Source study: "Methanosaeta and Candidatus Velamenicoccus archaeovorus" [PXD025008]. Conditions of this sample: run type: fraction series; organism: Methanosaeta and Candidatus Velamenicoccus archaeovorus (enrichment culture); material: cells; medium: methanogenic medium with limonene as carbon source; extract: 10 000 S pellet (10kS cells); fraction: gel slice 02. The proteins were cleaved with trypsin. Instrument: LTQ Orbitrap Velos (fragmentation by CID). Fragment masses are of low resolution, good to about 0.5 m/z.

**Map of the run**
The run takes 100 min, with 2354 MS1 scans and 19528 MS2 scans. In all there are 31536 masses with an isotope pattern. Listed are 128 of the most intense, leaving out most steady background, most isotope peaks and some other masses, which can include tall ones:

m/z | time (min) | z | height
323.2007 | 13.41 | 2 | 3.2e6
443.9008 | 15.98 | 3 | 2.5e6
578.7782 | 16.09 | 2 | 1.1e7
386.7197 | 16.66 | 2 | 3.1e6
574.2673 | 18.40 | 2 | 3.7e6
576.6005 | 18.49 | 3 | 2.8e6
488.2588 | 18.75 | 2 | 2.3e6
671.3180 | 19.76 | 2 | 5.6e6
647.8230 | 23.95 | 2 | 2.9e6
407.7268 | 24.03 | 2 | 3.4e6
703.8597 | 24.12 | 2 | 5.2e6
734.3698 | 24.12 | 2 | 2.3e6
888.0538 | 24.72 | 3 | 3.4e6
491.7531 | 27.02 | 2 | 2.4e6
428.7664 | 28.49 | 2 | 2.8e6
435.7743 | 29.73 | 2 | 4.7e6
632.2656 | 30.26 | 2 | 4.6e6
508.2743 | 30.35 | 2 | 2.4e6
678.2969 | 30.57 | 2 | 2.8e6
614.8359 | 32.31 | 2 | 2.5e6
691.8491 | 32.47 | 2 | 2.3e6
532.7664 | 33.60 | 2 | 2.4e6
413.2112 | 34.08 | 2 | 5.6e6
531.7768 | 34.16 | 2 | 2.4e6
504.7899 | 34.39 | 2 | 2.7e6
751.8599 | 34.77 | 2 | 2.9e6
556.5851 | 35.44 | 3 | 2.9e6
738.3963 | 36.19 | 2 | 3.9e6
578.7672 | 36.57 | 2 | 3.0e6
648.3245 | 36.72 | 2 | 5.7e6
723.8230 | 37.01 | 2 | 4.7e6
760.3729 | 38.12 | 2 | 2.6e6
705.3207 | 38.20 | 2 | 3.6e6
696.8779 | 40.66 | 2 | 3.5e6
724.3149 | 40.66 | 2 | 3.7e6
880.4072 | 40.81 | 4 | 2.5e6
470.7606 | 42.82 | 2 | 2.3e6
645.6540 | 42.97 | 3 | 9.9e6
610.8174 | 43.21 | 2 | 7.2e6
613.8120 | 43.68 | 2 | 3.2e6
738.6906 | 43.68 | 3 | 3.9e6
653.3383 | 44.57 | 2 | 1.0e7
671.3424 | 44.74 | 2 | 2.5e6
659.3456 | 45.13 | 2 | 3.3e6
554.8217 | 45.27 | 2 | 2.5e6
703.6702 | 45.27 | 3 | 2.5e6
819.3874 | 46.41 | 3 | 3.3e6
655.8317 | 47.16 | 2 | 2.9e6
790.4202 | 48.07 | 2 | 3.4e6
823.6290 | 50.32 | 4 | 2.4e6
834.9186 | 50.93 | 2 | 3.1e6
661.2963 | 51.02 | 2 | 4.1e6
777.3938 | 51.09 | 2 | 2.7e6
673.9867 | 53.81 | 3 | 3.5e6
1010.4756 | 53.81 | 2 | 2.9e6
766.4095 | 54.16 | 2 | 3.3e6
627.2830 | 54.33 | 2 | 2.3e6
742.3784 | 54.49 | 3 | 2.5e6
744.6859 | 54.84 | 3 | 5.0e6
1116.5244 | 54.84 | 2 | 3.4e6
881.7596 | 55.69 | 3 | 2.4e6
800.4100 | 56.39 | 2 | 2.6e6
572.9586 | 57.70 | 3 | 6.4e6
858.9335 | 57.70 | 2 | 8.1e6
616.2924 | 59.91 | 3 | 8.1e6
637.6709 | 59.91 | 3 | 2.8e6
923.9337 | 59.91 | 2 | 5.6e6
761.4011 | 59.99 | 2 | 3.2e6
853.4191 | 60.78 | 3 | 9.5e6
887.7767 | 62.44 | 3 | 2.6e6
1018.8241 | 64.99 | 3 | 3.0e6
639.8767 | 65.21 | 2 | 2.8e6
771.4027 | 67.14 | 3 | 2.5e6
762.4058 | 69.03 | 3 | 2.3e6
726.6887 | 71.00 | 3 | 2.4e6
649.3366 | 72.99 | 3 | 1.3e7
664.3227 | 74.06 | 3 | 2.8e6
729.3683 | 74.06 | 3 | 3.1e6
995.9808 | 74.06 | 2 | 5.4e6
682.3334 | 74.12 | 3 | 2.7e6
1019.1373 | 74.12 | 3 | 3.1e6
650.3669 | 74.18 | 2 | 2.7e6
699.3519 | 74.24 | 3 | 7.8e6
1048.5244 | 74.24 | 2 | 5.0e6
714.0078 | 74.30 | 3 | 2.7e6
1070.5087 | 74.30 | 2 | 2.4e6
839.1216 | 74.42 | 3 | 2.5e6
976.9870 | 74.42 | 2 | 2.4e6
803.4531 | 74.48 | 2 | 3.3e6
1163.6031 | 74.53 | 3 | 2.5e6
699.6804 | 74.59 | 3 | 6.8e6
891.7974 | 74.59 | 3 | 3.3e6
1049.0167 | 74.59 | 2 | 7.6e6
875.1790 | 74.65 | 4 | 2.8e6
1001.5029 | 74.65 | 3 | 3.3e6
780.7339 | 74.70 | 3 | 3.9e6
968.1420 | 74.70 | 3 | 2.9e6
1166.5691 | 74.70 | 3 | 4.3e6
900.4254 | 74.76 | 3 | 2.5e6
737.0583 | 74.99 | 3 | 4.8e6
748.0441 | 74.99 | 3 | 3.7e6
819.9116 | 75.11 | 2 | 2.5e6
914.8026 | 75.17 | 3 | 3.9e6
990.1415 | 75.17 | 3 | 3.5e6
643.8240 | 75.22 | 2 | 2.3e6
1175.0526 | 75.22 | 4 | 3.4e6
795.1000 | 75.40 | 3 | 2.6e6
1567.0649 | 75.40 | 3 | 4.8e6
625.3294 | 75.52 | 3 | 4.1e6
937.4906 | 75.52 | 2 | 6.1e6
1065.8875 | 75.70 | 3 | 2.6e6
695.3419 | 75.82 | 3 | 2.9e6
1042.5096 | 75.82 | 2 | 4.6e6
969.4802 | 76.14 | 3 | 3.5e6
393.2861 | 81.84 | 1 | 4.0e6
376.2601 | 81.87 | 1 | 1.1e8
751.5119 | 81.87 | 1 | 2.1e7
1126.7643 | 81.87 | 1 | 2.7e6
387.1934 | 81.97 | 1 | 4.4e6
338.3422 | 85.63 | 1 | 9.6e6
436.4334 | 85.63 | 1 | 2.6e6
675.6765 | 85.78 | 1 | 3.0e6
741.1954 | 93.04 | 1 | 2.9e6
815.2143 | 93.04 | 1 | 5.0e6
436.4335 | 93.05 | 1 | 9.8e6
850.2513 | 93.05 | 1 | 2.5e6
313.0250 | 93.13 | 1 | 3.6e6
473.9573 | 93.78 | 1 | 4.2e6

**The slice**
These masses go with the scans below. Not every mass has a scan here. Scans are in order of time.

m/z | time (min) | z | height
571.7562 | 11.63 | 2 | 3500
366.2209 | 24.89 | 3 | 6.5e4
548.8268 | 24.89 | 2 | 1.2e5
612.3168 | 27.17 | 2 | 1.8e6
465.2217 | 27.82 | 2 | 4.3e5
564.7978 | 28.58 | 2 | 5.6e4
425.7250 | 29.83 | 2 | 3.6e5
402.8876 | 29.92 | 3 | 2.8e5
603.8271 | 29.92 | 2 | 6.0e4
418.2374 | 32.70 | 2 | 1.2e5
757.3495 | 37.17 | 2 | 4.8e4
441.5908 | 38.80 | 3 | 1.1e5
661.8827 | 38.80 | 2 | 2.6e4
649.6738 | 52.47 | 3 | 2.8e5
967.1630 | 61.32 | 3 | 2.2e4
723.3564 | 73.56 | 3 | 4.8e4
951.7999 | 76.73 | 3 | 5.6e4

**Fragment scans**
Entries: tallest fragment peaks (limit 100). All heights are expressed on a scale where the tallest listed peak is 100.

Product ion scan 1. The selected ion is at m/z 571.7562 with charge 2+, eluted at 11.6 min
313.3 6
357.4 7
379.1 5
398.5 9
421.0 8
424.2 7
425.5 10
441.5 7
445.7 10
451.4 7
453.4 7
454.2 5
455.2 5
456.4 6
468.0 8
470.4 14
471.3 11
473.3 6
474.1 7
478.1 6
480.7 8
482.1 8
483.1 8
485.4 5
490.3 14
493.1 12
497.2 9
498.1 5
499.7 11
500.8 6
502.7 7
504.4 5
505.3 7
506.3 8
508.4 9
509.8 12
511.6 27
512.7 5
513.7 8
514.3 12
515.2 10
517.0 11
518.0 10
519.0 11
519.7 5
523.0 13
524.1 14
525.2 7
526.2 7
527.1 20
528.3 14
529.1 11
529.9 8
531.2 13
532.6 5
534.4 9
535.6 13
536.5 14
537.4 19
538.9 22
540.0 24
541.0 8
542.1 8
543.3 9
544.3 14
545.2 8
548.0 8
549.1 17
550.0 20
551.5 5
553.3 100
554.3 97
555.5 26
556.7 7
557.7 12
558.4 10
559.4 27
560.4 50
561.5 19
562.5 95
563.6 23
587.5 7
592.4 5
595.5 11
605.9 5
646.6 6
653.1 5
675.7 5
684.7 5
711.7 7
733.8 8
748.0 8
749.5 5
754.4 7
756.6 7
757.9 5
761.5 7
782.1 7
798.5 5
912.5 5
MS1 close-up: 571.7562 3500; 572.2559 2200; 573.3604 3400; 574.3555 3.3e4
Plausible peptides: no confident match

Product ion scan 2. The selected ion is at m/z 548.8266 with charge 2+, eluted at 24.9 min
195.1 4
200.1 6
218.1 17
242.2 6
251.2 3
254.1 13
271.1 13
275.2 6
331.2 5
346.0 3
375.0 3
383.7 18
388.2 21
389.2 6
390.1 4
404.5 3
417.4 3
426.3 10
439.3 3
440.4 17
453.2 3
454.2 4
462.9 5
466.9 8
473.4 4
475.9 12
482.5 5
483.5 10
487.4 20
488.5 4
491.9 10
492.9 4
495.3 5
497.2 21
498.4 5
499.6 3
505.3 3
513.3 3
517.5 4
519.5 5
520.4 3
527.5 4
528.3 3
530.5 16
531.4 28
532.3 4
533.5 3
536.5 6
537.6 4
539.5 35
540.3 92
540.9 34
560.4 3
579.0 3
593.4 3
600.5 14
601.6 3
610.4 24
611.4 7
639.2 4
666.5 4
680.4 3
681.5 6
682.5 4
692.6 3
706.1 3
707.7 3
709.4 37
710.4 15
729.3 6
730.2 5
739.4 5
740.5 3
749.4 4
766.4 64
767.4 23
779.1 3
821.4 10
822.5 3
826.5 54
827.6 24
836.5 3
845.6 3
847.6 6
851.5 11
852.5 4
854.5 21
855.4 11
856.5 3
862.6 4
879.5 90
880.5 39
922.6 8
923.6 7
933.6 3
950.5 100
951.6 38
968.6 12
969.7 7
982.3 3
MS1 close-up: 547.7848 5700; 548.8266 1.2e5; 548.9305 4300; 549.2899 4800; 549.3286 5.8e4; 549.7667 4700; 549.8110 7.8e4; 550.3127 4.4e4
Plausible peptides: {"NRPEIVGLAK": 0.99}
Explained peaks: 200.1 = y2-H2O, 218.1 = y2, 254.1 = b2-NH3, 271.1 = b2, 331.2 = y3, 383.7 = b7(2+), 388.2 = y4, 389.2 = y4 isotope, 440.4 = b8(2+), 475.9 = b9(2+), 487.4 = y5, 488.5 = y5 isotope, 491.9 = y9(2+), 497.2 = b4, 498.4 = b4 isotope, 539.5 = prec-H2O(2+), 593.4 = b5-NH3, 600.5 = y6, 601.6 = y6 isotope, 610.4 = b5, 611.4 = b5 isotope, 709.4 = b6, 710.4 = b6 isotope, 749.4 = b7-NH3, 766.4 = b7, 767.4 = b7 isotope, 826.5 = y8, 827.6 = y8 isotope, 851.5 = a8, 862.6 = b8-NH3, 879.5 = b8, 880.5 = b8 isotope, 933.6 = b9-NH3, 950.5 = b9, 951.6 = b9 isotope

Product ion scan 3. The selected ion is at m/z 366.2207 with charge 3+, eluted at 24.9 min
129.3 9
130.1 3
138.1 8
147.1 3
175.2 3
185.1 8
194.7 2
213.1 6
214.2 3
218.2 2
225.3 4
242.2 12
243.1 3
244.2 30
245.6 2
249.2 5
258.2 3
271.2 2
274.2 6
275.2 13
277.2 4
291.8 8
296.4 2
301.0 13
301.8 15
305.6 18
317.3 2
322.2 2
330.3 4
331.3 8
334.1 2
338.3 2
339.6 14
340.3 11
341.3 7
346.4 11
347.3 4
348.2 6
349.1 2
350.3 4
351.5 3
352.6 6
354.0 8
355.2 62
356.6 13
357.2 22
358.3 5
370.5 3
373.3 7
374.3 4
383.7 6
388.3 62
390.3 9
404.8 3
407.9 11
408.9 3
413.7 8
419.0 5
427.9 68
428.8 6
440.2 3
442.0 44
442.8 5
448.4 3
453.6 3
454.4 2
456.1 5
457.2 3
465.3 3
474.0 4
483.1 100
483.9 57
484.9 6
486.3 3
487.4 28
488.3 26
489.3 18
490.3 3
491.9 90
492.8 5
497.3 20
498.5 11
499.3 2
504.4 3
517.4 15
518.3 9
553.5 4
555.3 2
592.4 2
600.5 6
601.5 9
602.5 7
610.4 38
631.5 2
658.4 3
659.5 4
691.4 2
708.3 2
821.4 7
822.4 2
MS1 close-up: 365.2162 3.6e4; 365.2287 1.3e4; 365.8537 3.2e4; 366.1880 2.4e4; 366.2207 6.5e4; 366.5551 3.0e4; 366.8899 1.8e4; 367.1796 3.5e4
The same neutral mass as scan 2, at another charge and at about the same time. Recurring here: scan 2's b4, b5, y2, y3, y4, y5, y6 and y9(2+).
Plausible peptides: {"NRPEIVGLAK": 0.99}
Explained peaks: 147.1 = y1, 218.2 = y2, 244.2 = y5(2+), 271.2 = b2, 301.0 = y6(2+), 305.6 = b5(2+), 331.3 = y3, 340.3 = a3, 346.4 = b6-H2O(2+), 355.2 = b6(2+), 388.3 = y4, 487.4 = y5, 491.9 = y9(2+), 497.3 = b4, 592.4 = b5-H2O, 600.5 = y6, 610.4 = b5

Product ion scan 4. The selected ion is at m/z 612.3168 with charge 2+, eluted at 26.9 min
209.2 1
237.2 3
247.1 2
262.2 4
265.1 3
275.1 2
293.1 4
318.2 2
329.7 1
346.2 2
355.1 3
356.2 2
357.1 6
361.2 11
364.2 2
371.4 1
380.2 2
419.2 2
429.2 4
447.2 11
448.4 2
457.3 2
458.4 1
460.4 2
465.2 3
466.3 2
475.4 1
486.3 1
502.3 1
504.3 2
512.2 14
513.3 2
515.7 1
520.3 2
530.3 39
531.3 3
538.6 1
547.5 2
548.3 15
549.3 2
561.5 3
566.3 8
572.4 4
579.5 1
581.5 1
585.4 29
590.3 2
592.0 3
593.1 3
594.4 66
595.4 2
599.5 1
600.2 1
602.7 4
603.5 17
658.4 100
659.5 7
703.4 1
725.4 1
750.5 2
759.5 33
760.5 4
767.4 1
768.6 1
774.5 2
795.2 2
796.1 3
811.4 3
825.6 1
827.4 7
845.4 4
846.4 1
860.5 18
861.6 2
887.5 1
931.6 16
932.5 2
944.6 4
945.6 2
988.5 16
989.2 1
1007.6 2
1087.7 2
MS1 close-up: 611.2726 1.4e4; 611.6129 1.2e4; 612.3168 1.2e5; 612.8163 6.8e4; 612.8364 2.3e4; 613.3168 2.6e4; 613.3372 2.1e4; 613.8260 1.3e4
Plausible peptides: {"EYATTPTVVSR": 0.99}
Explained peaks: 262.2 = y2, 265.1 = a2, 275.1 = b2-H2O, 293.1 = b2, 346.2 = b3-H2O, 361.2 = y3, 364.2 = b3, 447.2 = b4-H2O, 448.4 = b4-H2O isotope, 460.4 = y4, 465.2 = b4, 548.3 = b5-H2O, 549.3 = b5-H2O isotope, 561.5 = y5, 566.3 = b5, 603.5 = prec-H2O(2+), 658.4 = y6, 659.5 = y6 isotope, 759.5 = y7, 760.5 = y7 isotope, 845.4 = b8-H2O, 846.4 = b8-H2O isotope, 860.5 = y8, 861.6 = y8 isotope, 931.6 = y9, 932.5 = y9 isotope, 944.6 = b9-H2O, 945.6 = b9-H2O isotope

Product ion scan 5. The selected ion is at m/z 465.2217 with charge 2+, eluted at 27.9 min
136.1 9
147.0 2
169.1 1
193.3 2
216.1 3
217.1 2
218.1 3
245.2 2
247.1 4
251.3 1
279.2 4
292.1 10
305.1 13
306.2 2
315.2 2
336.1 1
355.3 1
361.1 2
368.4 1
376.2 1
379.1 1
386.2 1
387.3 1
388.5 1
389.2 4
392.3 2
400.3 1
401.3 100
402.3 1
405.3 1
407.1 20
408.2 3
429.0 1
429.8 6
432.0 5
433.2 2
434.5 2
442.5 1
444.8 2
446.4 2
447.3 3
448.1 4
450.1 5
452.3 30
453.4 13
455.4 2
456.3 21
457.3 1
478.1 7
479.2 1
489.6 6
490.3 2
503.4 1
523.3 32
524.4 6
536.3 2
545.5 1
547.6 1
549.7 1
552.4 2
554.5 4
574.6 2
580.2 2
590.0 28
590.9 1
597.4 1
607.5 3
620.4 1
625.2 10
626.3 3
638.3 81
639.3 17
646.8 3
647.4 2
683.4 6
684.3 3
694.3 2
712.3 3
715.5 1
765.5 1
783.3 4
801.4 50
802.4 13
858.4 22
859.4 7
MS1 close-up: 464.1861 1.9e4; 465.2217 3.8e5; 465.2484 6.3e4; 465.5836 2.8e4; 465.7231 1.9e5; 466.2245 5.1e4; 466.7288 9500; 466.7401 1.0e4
Plausible peptides: {"AGYDAFSAK": 0.99}
Explained peaks: 136.1 = imm Y, 147.0 = y1, 218.1 = y2, 292.1 = b3, 305.1 = y3, 389.2 = b4-H2O, 401.3 = y7(2+), 407.1 = b4, 408.2 = b4 isotope, 429.8 = y8(2+), 452.3 = y4, 456.3 = prec-H2O(2+), 478.1 = b5, 479.2 = b5 isotope, 523.3 = y5, 524.4 = y5 isotope, 625.2 = b6, 626.3 = b6 isotope, 638.3 = y6, 639.3 = y6 isotope, 712.3 = b7, 801.4 = y7, 802.4 = y7 isotope, 858.4 = y8, 859.4 = y8 isotope

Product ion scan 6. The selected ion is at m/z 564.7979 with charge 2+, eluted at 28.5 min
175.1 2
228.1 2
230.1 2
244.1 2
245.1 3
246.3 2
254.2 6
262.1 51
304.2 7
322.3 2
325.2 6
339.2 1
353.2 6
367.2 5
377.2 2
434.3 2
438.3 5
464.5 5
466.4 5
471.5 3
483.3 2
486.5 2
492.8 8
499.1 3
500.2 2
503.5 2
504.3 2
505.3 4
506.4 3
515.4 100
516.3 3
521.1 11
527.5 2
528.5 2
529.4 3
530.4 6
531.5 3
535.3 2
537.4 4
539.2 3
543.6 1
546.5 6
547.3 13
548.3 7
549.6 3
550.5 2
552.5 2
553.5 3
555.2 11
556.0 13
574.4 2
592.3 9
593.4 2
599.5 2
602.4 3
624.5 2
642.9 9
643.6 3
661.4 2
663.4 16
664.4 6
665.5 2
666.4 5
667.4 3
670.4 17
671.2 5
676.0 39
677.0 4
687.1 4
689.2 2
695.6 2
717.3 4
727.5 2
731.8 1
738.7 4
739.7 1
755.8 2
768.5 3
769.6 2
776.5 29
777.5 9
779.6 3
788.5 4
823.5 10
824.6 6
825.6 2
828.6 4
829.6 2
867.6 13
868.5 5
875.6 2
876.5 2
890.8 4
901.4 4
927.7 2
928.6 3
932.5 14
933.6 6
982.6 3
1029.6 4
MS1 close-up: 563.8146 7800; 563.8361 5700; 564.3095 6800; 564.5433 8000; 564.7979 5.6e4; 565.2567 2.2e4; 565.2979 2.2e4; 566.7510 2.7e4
Plausible peptides: {"VPGVLASAGDDK": 0.99}
Explained peaks: 254.2 = b3, 262.1 = y2, 325.2 = a4, 353.2 = b4, 377.2 = y3, 434.3 = y4, 466.4 = b5, 505.3 = y5, 515.4 = y11(2+), 537.4 = b6, 556.0 = prec-H2O(2+), 592.3 = y6, 593.4 = y6 isotope, 624.5 = b7, 663.4 = y7, 664.4 = y7 isotope, 776.5 = y8, 777.5 = y8 isotope, 867.6 = b10, 868.5 = b10 isotope, 875.6 = y9, 876.5 = y9 isotope, 932.5 = y10, 933.6 = y10 isotope, 982.6 = b11, 1029.6 = y11

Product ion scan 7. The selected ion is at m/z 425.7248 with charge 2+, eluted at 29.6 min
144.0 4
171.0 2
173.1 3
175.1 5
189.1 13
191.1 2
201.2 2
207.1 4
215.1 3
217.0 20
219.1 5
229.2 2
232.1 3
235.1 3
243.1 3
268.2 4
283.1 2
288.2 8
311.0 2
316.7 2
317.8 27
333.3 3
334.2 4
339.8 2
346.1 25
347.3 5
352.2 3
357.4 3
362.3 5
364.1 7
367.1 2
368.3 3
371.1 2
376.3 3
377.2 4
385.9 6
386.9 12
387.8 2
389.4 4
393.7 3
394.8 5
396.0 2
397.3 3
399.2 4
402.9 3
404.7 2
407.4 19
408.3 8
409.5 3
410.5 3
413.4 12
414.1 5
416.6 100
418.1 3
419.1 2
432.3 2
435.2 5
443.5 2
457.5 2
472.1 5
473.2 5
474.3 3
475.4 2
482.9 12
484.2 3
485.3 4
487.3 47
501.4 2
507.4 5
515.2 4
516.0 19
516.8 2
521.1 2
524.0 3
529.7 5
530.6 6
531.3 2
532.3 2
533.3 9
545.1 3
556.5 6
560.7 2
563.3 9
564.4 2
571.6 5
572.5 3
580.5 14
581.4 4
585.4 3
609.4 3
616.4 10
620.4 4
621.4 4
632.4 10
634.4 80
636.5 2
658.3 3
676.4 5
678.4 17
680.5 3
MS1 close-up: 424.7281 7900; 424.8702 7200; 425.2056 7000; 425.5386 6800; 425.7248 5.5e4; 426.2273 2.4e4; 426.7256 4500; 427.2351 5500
Plausible peptides: {"DTFAQIR": 0.99}
Explained peaks: 175.1 = y1, 189.1 = a2, 217.0 = b2, 288.2 = y2, 317.8 = y5(2+), 346.1 = b3-H2O, 364.1 = b3, 399.2 = y3-NH3, 416.6 = prec-H2O(2+), 435.2 = b4, 487.3 = y4, 563.3 = b5, 564.4 = b5 isotope, 616.4 = y5-H2O, 634.4 = y5, 676.4 = b6

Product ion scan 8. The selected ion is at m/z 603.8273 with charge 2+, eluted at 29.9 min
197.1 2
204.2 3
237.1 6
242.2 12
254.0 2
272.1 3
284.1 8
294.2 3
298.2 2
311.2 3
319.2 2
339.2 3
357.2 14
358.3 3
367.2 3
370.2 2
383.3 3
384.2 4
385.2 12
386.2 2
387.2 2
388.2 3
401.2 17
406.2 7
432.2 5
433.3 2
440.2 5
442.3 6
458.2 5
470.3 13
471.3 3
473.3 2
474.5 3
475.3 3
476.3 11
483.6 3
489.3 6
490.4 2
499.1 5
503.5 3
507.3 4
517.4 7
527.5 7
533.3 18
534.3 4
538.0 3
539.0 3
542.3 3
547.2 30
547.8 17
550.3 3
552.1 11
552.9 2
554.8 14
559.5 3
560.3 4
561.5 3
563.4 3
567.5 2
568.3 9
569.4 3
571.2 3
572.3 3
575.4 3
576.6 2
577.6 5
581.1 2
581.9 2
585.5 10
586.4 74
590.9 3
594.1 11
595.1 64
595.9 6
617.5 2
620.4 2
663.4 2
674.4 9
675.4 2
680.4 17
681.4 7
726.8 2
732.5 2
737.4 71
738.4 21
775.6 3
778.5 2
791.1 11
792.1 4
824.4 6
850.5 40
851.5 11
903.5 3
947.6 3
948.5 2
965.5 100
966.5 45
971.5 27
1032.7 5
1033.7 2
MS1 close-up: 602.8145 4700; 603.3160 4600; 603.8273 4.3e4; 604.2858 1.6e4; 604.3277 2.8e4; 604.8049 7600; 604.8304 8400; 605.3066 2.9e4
Plausible peptides: {"LKDLGFTQER": 0.99}
Explained peaks: 242.2 = b2, 339.2 = b3-H2O, 357.2 = b3, 358.3 = b3 isotope, 432.2 = y3, 442.3 = a4, 470.3 = b4, 471.3 = b4 isotope, 533.3 = y4, 534.3 = y4 isotope, 547.2 = y9(2+), 595.1 = prec-H2O(2+), 663.4 = y5-NH3, 674.4 = b6, 675.4 = b6 isotope, 680.4 = y5, 681.4 = y5 isotope, 737.4 = y6, 738.4 = y6 isotope, 850.5 = y7, 851.5 = y7 isotope, 903.5 = b8, 947.6 = y8-H2O, 965.5 = y8, 966.5 = y8 isotope

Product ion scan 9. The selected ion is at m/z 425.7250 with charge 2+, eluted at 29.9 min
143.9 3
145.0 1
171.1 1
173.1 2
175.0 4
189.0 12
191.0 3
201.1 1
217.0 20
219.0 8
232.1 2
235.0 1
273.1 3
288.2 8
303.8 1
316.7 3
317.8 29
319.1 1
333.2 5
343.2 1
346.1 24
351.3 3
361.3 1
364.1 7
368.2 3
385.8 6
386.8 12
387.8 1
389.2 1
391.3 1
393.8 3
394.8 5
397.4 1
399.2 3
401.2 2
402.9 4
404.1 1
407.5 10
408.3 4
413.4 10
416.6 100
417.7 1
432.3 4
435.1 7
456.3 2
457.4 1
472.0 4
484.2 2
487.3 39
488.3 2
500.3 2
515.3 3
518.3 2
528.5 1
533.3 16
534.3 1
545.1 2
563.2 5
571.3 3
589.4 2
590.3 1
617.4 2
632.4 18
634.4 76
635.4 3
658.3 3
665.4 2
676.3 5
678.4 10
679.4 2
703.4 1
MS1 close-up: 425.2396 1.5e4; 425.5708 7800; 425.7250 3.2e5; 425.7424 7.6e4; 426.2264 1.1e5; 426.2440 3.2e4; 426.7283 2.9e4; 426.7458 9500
Same precursor as scan 7 and at about the same time. The peaks in common include scan 7's b4, b5, b6, y1, y2, y4, y5 and y5(2+).
Plausible peptides: {"DTFAQIR": 0.99}
Explained peaks: 175.0 = y1, 189.0 = a2, 217.0 = b2, 288.2 = y2, 317.8 = y5(2+), 346.1 = b3-H2O, 364.1 = b3, 368.2 = y6(2+), 399.2 = y3-NH3, 416.6 = prec-H2O(2+), 435.1 = b4, 487.3 = y4, 488.3 = y4 isotope, 563.2 = b5, 617.4 = y5-NH3, 634.4 = y5, 635.4 = y5 isotope, 658.3 = b6-H2O, 676.3 = b6

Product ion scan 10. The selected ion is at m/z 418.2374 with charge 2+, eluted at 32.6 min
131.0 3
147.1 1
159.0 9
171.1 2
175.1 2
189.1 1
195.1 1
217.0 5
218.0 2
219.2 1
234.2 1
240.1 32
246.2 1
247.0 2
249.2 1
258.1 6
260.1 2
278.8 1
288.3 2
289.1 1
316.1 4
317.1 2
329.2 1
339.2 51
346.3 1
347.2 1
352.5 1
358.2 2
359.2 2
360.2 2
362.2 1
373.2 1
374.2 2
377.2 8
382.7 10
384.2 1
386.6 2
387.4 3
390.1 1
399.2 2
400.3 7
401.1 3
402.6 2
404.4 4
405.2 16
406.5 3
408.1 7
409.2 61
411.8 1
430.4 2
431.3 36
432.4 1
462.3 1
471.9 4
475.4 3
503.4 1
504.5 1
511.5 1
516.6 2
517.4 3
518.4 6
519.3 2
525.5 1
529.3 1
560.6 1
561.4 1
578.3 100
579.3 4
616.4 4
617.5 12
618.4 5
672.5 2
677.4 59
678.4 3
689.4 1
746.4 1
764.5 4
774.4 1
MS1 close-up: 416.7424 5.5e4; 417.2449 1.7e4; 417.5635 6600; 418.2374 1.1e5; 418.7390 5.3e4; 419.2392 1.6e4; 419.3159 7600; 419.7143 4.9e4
Plausible peptides: {"ASVFGNLK": 0.99}
Explained peaks: 159.0 = b2, 240.1 = b3-H2O, 258.1 = b3, 339.2 = y6(2+), 374.2 = y3, 382.7 = y7(2+), 405.2 = b4, 409.2 = prec-H2O(2+), 431.3 = y4, 432.4 = y4 isotope, 578.3 = y5, 579.3 = y5 isotope, 677.4 = y6, 678.4 = y6 isotope, 764.5 = y7

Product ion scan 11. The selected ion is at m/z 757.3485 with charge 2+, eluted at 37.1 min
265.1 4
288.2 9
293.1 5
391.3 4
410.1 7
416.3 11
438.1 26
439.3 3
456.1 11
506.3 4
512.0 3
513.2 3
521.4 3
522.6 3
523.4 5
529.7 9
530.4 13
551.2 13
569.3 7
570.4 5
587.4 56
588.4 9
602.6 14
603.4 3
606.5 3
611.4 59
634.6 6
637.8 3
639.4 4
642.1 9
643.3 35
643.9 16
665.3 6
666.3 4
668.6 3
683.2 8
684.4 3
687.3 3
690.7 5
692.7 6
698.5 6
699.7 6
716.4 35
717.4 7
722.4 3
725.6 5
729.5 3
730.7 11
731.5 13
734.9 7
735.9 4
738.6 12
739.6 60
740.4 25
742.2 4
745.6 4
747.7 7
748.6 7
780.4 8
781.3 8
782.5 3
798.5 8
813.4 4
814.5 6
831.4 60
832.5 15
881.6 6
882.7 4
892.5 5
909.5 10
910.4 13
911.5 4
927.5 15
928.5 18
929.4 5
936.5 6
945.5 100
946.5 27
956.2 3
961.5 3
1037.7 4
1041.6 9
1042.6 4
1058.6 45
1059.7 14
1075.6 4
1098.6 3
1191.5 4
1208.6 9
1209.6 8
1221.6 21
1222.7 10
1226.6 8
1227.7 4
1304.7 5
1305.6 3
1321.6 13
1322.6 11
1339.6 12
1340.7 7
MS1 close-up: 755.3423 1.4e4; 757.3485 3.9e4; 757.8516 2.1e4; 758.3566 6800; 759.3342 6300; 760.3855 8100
Plausible peptides: {"EYYLNDEGNQIR": 0.99}
Explained peaks: 265.1 = a2, 288.2 = y2, 293.1 = b2, 416.3 = y3 or y7(2+), 438.1 = b3-H2O, 439.3 = b3-H2O isotope, 456.1 = b3, 530.4 = y4, 551.2 = b4-H2O, 569.3 = b4, 587.4 = y5, 588.4 = y5 isotope, 611.4 = y10(2+), 665.3 = b5-H2O, 683.2 = b5, 684.4 = b5 isotope, 716.4 = y6, 717.4 = y6 isotope, 780.4 = b6-H2O, 798.5 = b6, 813.4 = y7-H2O, 814.5 = y7-NH3, 831.4 = y7, 832.5 = y7 isotope, 909.5 = b7-H2O, 910.4 = b7-NH3, 911.5 = b7-NH3 isotope, 927.5 = b7 or y8-H2O, 928.5 = y8-NH3, 929.4 = y8-NH3 isotope, 945.5 = y8, 946.5 = y8 isotope, 1041.6 = y9-NH3, 1042.6 = y9-NH3 isotope, 1058.6 = y9, 1059.7 = y9 isotope, 1208.6 = b10-H2O, 1221.6 = y10, 1222.7 = y10 isotope, 1226.6 = b10, 1227.7 = b10 isotope, 1321.6 = b11-H2O, 1339.6 = b11, 1340.7 = b11 isotope

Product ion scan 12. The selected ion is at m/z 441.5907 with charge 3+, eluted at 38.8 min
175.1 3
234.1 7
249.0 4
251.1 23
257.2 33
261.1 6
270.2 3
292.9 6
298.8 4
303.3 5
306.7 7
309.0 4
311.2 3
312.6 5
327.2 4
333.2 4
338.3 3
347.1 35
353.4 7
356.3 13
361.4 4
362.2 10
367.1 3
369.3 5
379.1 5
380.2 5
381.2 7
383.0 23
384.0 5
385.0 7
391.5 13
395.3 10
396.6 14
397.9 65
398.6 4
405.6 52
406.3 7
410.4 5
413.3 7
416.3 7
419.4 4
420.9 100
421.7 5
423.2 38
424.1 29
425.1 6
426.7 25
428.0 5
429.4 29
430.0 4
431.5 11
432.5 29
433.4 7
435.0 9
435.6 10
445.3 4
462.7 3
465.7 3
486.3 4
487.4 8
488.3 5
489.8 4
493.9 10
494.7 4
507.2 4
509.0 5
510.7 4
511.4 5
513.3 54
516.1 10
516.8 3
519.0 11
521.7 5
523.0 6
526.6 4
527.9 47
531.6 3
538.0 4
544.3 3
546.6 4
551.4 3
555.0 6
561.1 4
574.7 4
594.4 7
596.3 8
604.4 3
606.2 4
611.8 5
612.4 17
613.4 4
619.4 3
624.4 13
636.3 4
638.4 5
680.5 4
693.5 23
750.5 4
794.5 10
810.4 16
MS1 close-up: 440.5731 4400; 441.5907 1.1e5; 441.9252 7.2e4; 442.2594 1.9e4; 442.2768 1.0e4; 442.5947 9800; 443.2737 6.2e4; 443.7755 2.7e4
Plausible peptides: {"IHFITPTPIQR": 0.95}
Explained peaks: 175.1 = y1, 251.1 = b2, 257.2 = y4(2+), 356.3 = y6(2+), 380.2 = b3-H2O, 397.9 = y7-H2O(2+) or y10-H2O(3+), 405.6 = b7(2+), 416.3 = y3, 435.6 = prec-H2O(3+), 513.3 = y4, 527.9 = y9-H2O(2+), 612.4 = b5, 613.4 = b5 isotope, 810.4 = b7

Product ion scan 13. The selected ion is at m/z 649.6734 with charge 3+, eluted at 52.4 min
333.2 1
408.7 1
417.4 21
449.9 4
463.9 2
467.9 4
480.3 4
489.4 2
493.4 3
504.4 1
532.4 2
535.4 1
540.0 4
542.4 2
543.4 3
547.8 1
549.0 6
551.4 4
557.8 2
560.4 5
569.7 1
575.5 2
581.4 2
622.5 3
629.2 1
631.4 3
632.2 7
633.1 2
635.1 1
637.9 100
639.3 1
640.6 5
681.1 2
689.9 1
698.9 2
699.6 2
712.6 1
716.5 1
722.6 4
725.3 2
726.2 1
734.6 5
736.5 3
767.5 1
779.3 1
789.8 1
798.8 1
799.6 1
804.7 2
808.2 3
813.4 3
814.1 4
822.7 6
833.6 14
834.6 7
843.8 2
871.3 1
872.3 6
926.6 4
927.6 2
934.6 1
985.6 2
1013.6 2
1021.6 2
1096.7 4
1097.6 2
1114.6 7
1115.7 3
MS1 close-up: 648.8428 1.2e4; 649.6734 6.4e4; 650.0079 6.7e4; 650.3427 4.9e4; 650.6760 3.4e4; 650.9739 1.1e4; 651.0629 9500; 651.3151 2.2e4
Plausible peptides: {"GFVSIAHTLSTPNAAFASR": 0.99}
Explained peaks: 417.4 = y8(2+), 463.9 = b9(2+), 467.9 = y9(2+), 480.3 = y4, 551.4 = y5, 557.8 = b11(2+), 622.5 = y6, 698.9 = b14(2+), 722.6 = y14(2+), 734.6 = b15(2+), 736.5 = y7, 808.2 = b16(2+), 822.7 = y16(2+), 833.6 = y8, 926.6 = b9, 927.6 = b9 isotope, 1021.6 = y10, 1114.6 = b11, 1115.7 = b11 isotope

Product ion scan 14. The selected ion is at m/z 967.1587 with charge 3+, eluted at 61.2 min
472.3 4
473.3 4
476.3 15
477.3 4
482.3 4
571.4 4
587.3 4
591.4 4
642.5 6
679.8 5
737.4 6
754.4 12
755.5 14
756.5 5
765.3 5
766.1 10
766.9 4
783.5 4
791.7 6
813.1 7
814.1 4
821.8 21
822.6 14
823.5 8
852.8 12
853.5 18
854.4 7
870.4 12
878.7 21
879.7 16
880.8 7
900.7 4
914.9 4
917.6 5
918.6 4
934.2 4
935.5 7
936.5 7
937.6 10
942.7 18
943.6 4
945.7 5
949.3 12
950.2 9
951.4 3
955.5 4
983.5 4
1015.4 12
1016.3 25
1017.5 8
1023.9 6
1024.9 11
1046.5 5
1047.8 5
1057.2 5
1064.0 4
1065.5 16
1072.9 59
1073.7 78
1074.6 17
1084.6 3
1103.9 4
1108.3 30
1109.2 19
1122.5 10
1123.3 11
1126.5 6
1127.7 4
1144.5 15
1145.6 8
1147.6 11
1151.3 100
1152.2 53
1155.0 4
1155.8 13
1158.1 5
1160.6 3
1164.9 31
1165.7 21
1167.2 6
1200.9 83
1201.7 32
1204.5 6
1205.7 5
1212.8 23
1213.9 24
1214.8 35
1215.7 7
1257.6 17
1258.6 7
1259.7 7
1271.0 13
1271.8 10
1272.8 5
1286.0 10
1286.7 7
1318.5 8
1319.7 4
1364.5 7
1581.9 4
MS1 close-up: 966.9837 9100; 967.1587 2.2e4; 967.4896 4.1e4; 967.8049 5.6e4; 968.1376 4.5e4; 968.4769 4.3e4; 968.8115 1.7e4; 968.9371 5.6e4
Plausible peptides: unidentified

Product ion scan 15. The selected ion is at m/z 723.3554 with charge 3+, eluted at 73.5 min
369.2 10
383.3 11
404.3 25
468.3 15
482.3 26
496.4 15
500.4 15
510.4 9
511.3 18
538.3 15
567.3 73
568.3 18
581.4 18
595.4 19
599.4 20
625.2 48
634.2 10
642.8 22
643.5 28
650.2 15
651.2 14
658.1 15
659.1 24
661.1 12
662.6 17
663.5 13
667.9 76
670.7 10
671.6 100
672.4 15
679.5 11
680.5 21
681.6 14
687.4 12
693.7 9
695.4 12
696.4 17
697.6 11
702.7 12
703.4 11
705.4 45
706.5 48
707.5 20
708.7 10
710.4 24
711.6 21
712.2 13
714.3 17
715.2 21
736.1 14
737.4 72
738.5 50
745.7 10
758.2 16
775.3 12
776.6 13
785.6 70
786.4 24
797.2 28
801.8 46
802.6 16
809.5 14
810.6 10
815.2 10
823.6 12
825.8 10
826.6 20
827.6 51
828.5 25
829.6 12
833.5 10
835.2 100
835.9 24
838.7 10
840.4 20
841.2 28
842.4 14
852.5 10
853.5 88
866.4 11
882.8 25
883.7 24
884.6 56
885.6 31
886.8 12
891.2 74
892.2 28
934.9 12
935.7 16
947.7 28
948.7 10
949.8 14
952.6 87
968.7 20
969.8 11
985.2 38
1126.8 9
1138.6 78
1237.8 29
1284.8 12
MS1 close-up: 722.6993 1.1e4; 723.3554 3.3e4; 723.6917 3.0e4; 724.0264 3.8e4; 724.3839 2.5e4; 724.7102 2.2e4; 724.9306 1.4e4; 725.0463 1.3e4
Plausible peptides: none found

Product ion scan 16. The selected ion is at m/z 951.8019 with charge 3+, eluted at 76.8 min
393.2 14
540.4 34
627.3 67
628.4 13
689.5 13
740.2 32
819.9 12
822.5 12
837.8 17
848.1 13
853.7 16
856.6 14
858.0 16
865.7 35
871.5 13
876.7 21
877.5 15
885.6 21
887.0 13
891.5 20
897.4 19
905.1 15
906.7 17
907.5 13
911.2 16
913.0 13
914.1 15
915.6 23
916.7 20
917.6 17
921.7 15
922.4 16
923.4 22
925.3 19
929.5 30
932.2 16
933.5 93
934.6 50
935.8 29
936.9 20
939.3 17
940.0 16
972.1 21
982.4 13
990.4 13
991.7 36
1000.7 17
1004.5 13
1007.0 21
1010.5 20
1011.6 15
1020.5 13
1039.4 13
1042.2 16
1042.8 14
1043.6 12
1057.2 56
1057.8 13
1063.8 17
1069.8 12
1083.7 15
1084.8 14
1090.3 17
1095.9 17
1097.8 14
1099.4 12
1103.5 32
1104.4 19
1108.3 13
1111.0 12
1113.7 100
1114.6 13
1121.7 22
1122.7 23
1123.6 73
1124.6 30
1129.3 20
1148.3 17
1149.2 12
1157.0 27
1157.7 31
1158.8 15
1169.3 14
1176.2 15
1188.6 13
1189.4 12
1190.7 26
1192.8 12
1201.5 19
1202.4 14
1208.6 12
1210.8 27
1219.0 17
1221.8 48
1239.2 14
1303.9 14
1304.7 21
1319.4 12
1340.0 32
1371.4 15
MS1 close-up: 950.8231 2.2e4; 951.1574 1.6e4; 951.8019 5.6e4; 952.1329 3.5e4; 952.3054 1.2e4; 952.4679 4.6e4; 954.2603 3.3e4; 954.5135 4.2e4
Plausible peptides: {"IGYVPESTYLPADMTMTELLSFFAR as its M+1 isotope": 0.90}
Explained peaks: 393.2 = y3, 540.4 = y4, 627.3 = y5, 628.4 = y5 isotope, 740.2 = y6, 819.9 = b15(2+), 865.7 = y15(2+), 885.6 = b16(2+), 991.7 = b18-H2O(2+), 1000.7 = b18(2+), 1010.5 = b9, 1011.6 = b9 isotope, 1057.2 = b19(2+), 1083.7 = y9, 1097.8 = y19(2+), 1113.7 = b20(2+), 1123.6 = b10, 1124.6 = b10 isotope, 1210.8 = y21(2+), 1221.8 = b22-H2O(2+), 1340.0 = b24(2+)

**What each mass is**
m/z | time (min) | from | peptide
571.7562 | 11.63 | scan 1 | unknown
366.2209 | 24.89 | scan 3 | NRPEIVGLAK
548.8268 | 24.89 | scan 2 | NRPEIVGLAK
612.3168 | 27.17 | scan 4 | EYATTPTVVSR
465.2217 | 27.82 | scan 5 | AGYDAFSAK
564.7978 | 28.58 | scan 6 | VPGVLASAGDDK
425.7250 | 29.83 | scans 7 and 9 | DTFAQIR
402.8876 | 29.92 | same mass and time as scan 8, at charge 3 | LKDLGFTQER
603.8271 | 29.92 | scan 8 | LKDLGFTQER
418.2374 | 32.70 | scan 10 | ASVFGNLK
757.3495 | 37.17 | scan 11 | EYYLNDEGNQIR
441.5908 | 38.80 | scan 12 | IHFITPTPIQR
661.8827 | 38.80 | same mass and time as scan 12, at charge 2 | IHFITPTPIQR
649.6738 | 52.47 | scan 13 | GFVSIAHTLSTPNAAFASR
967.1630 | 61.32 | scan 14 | unknown
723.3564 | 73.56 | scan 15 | unknown
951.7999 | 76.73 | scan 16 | IGYVPESTYLPADMTMTELLSFFAR as its M+1 isotope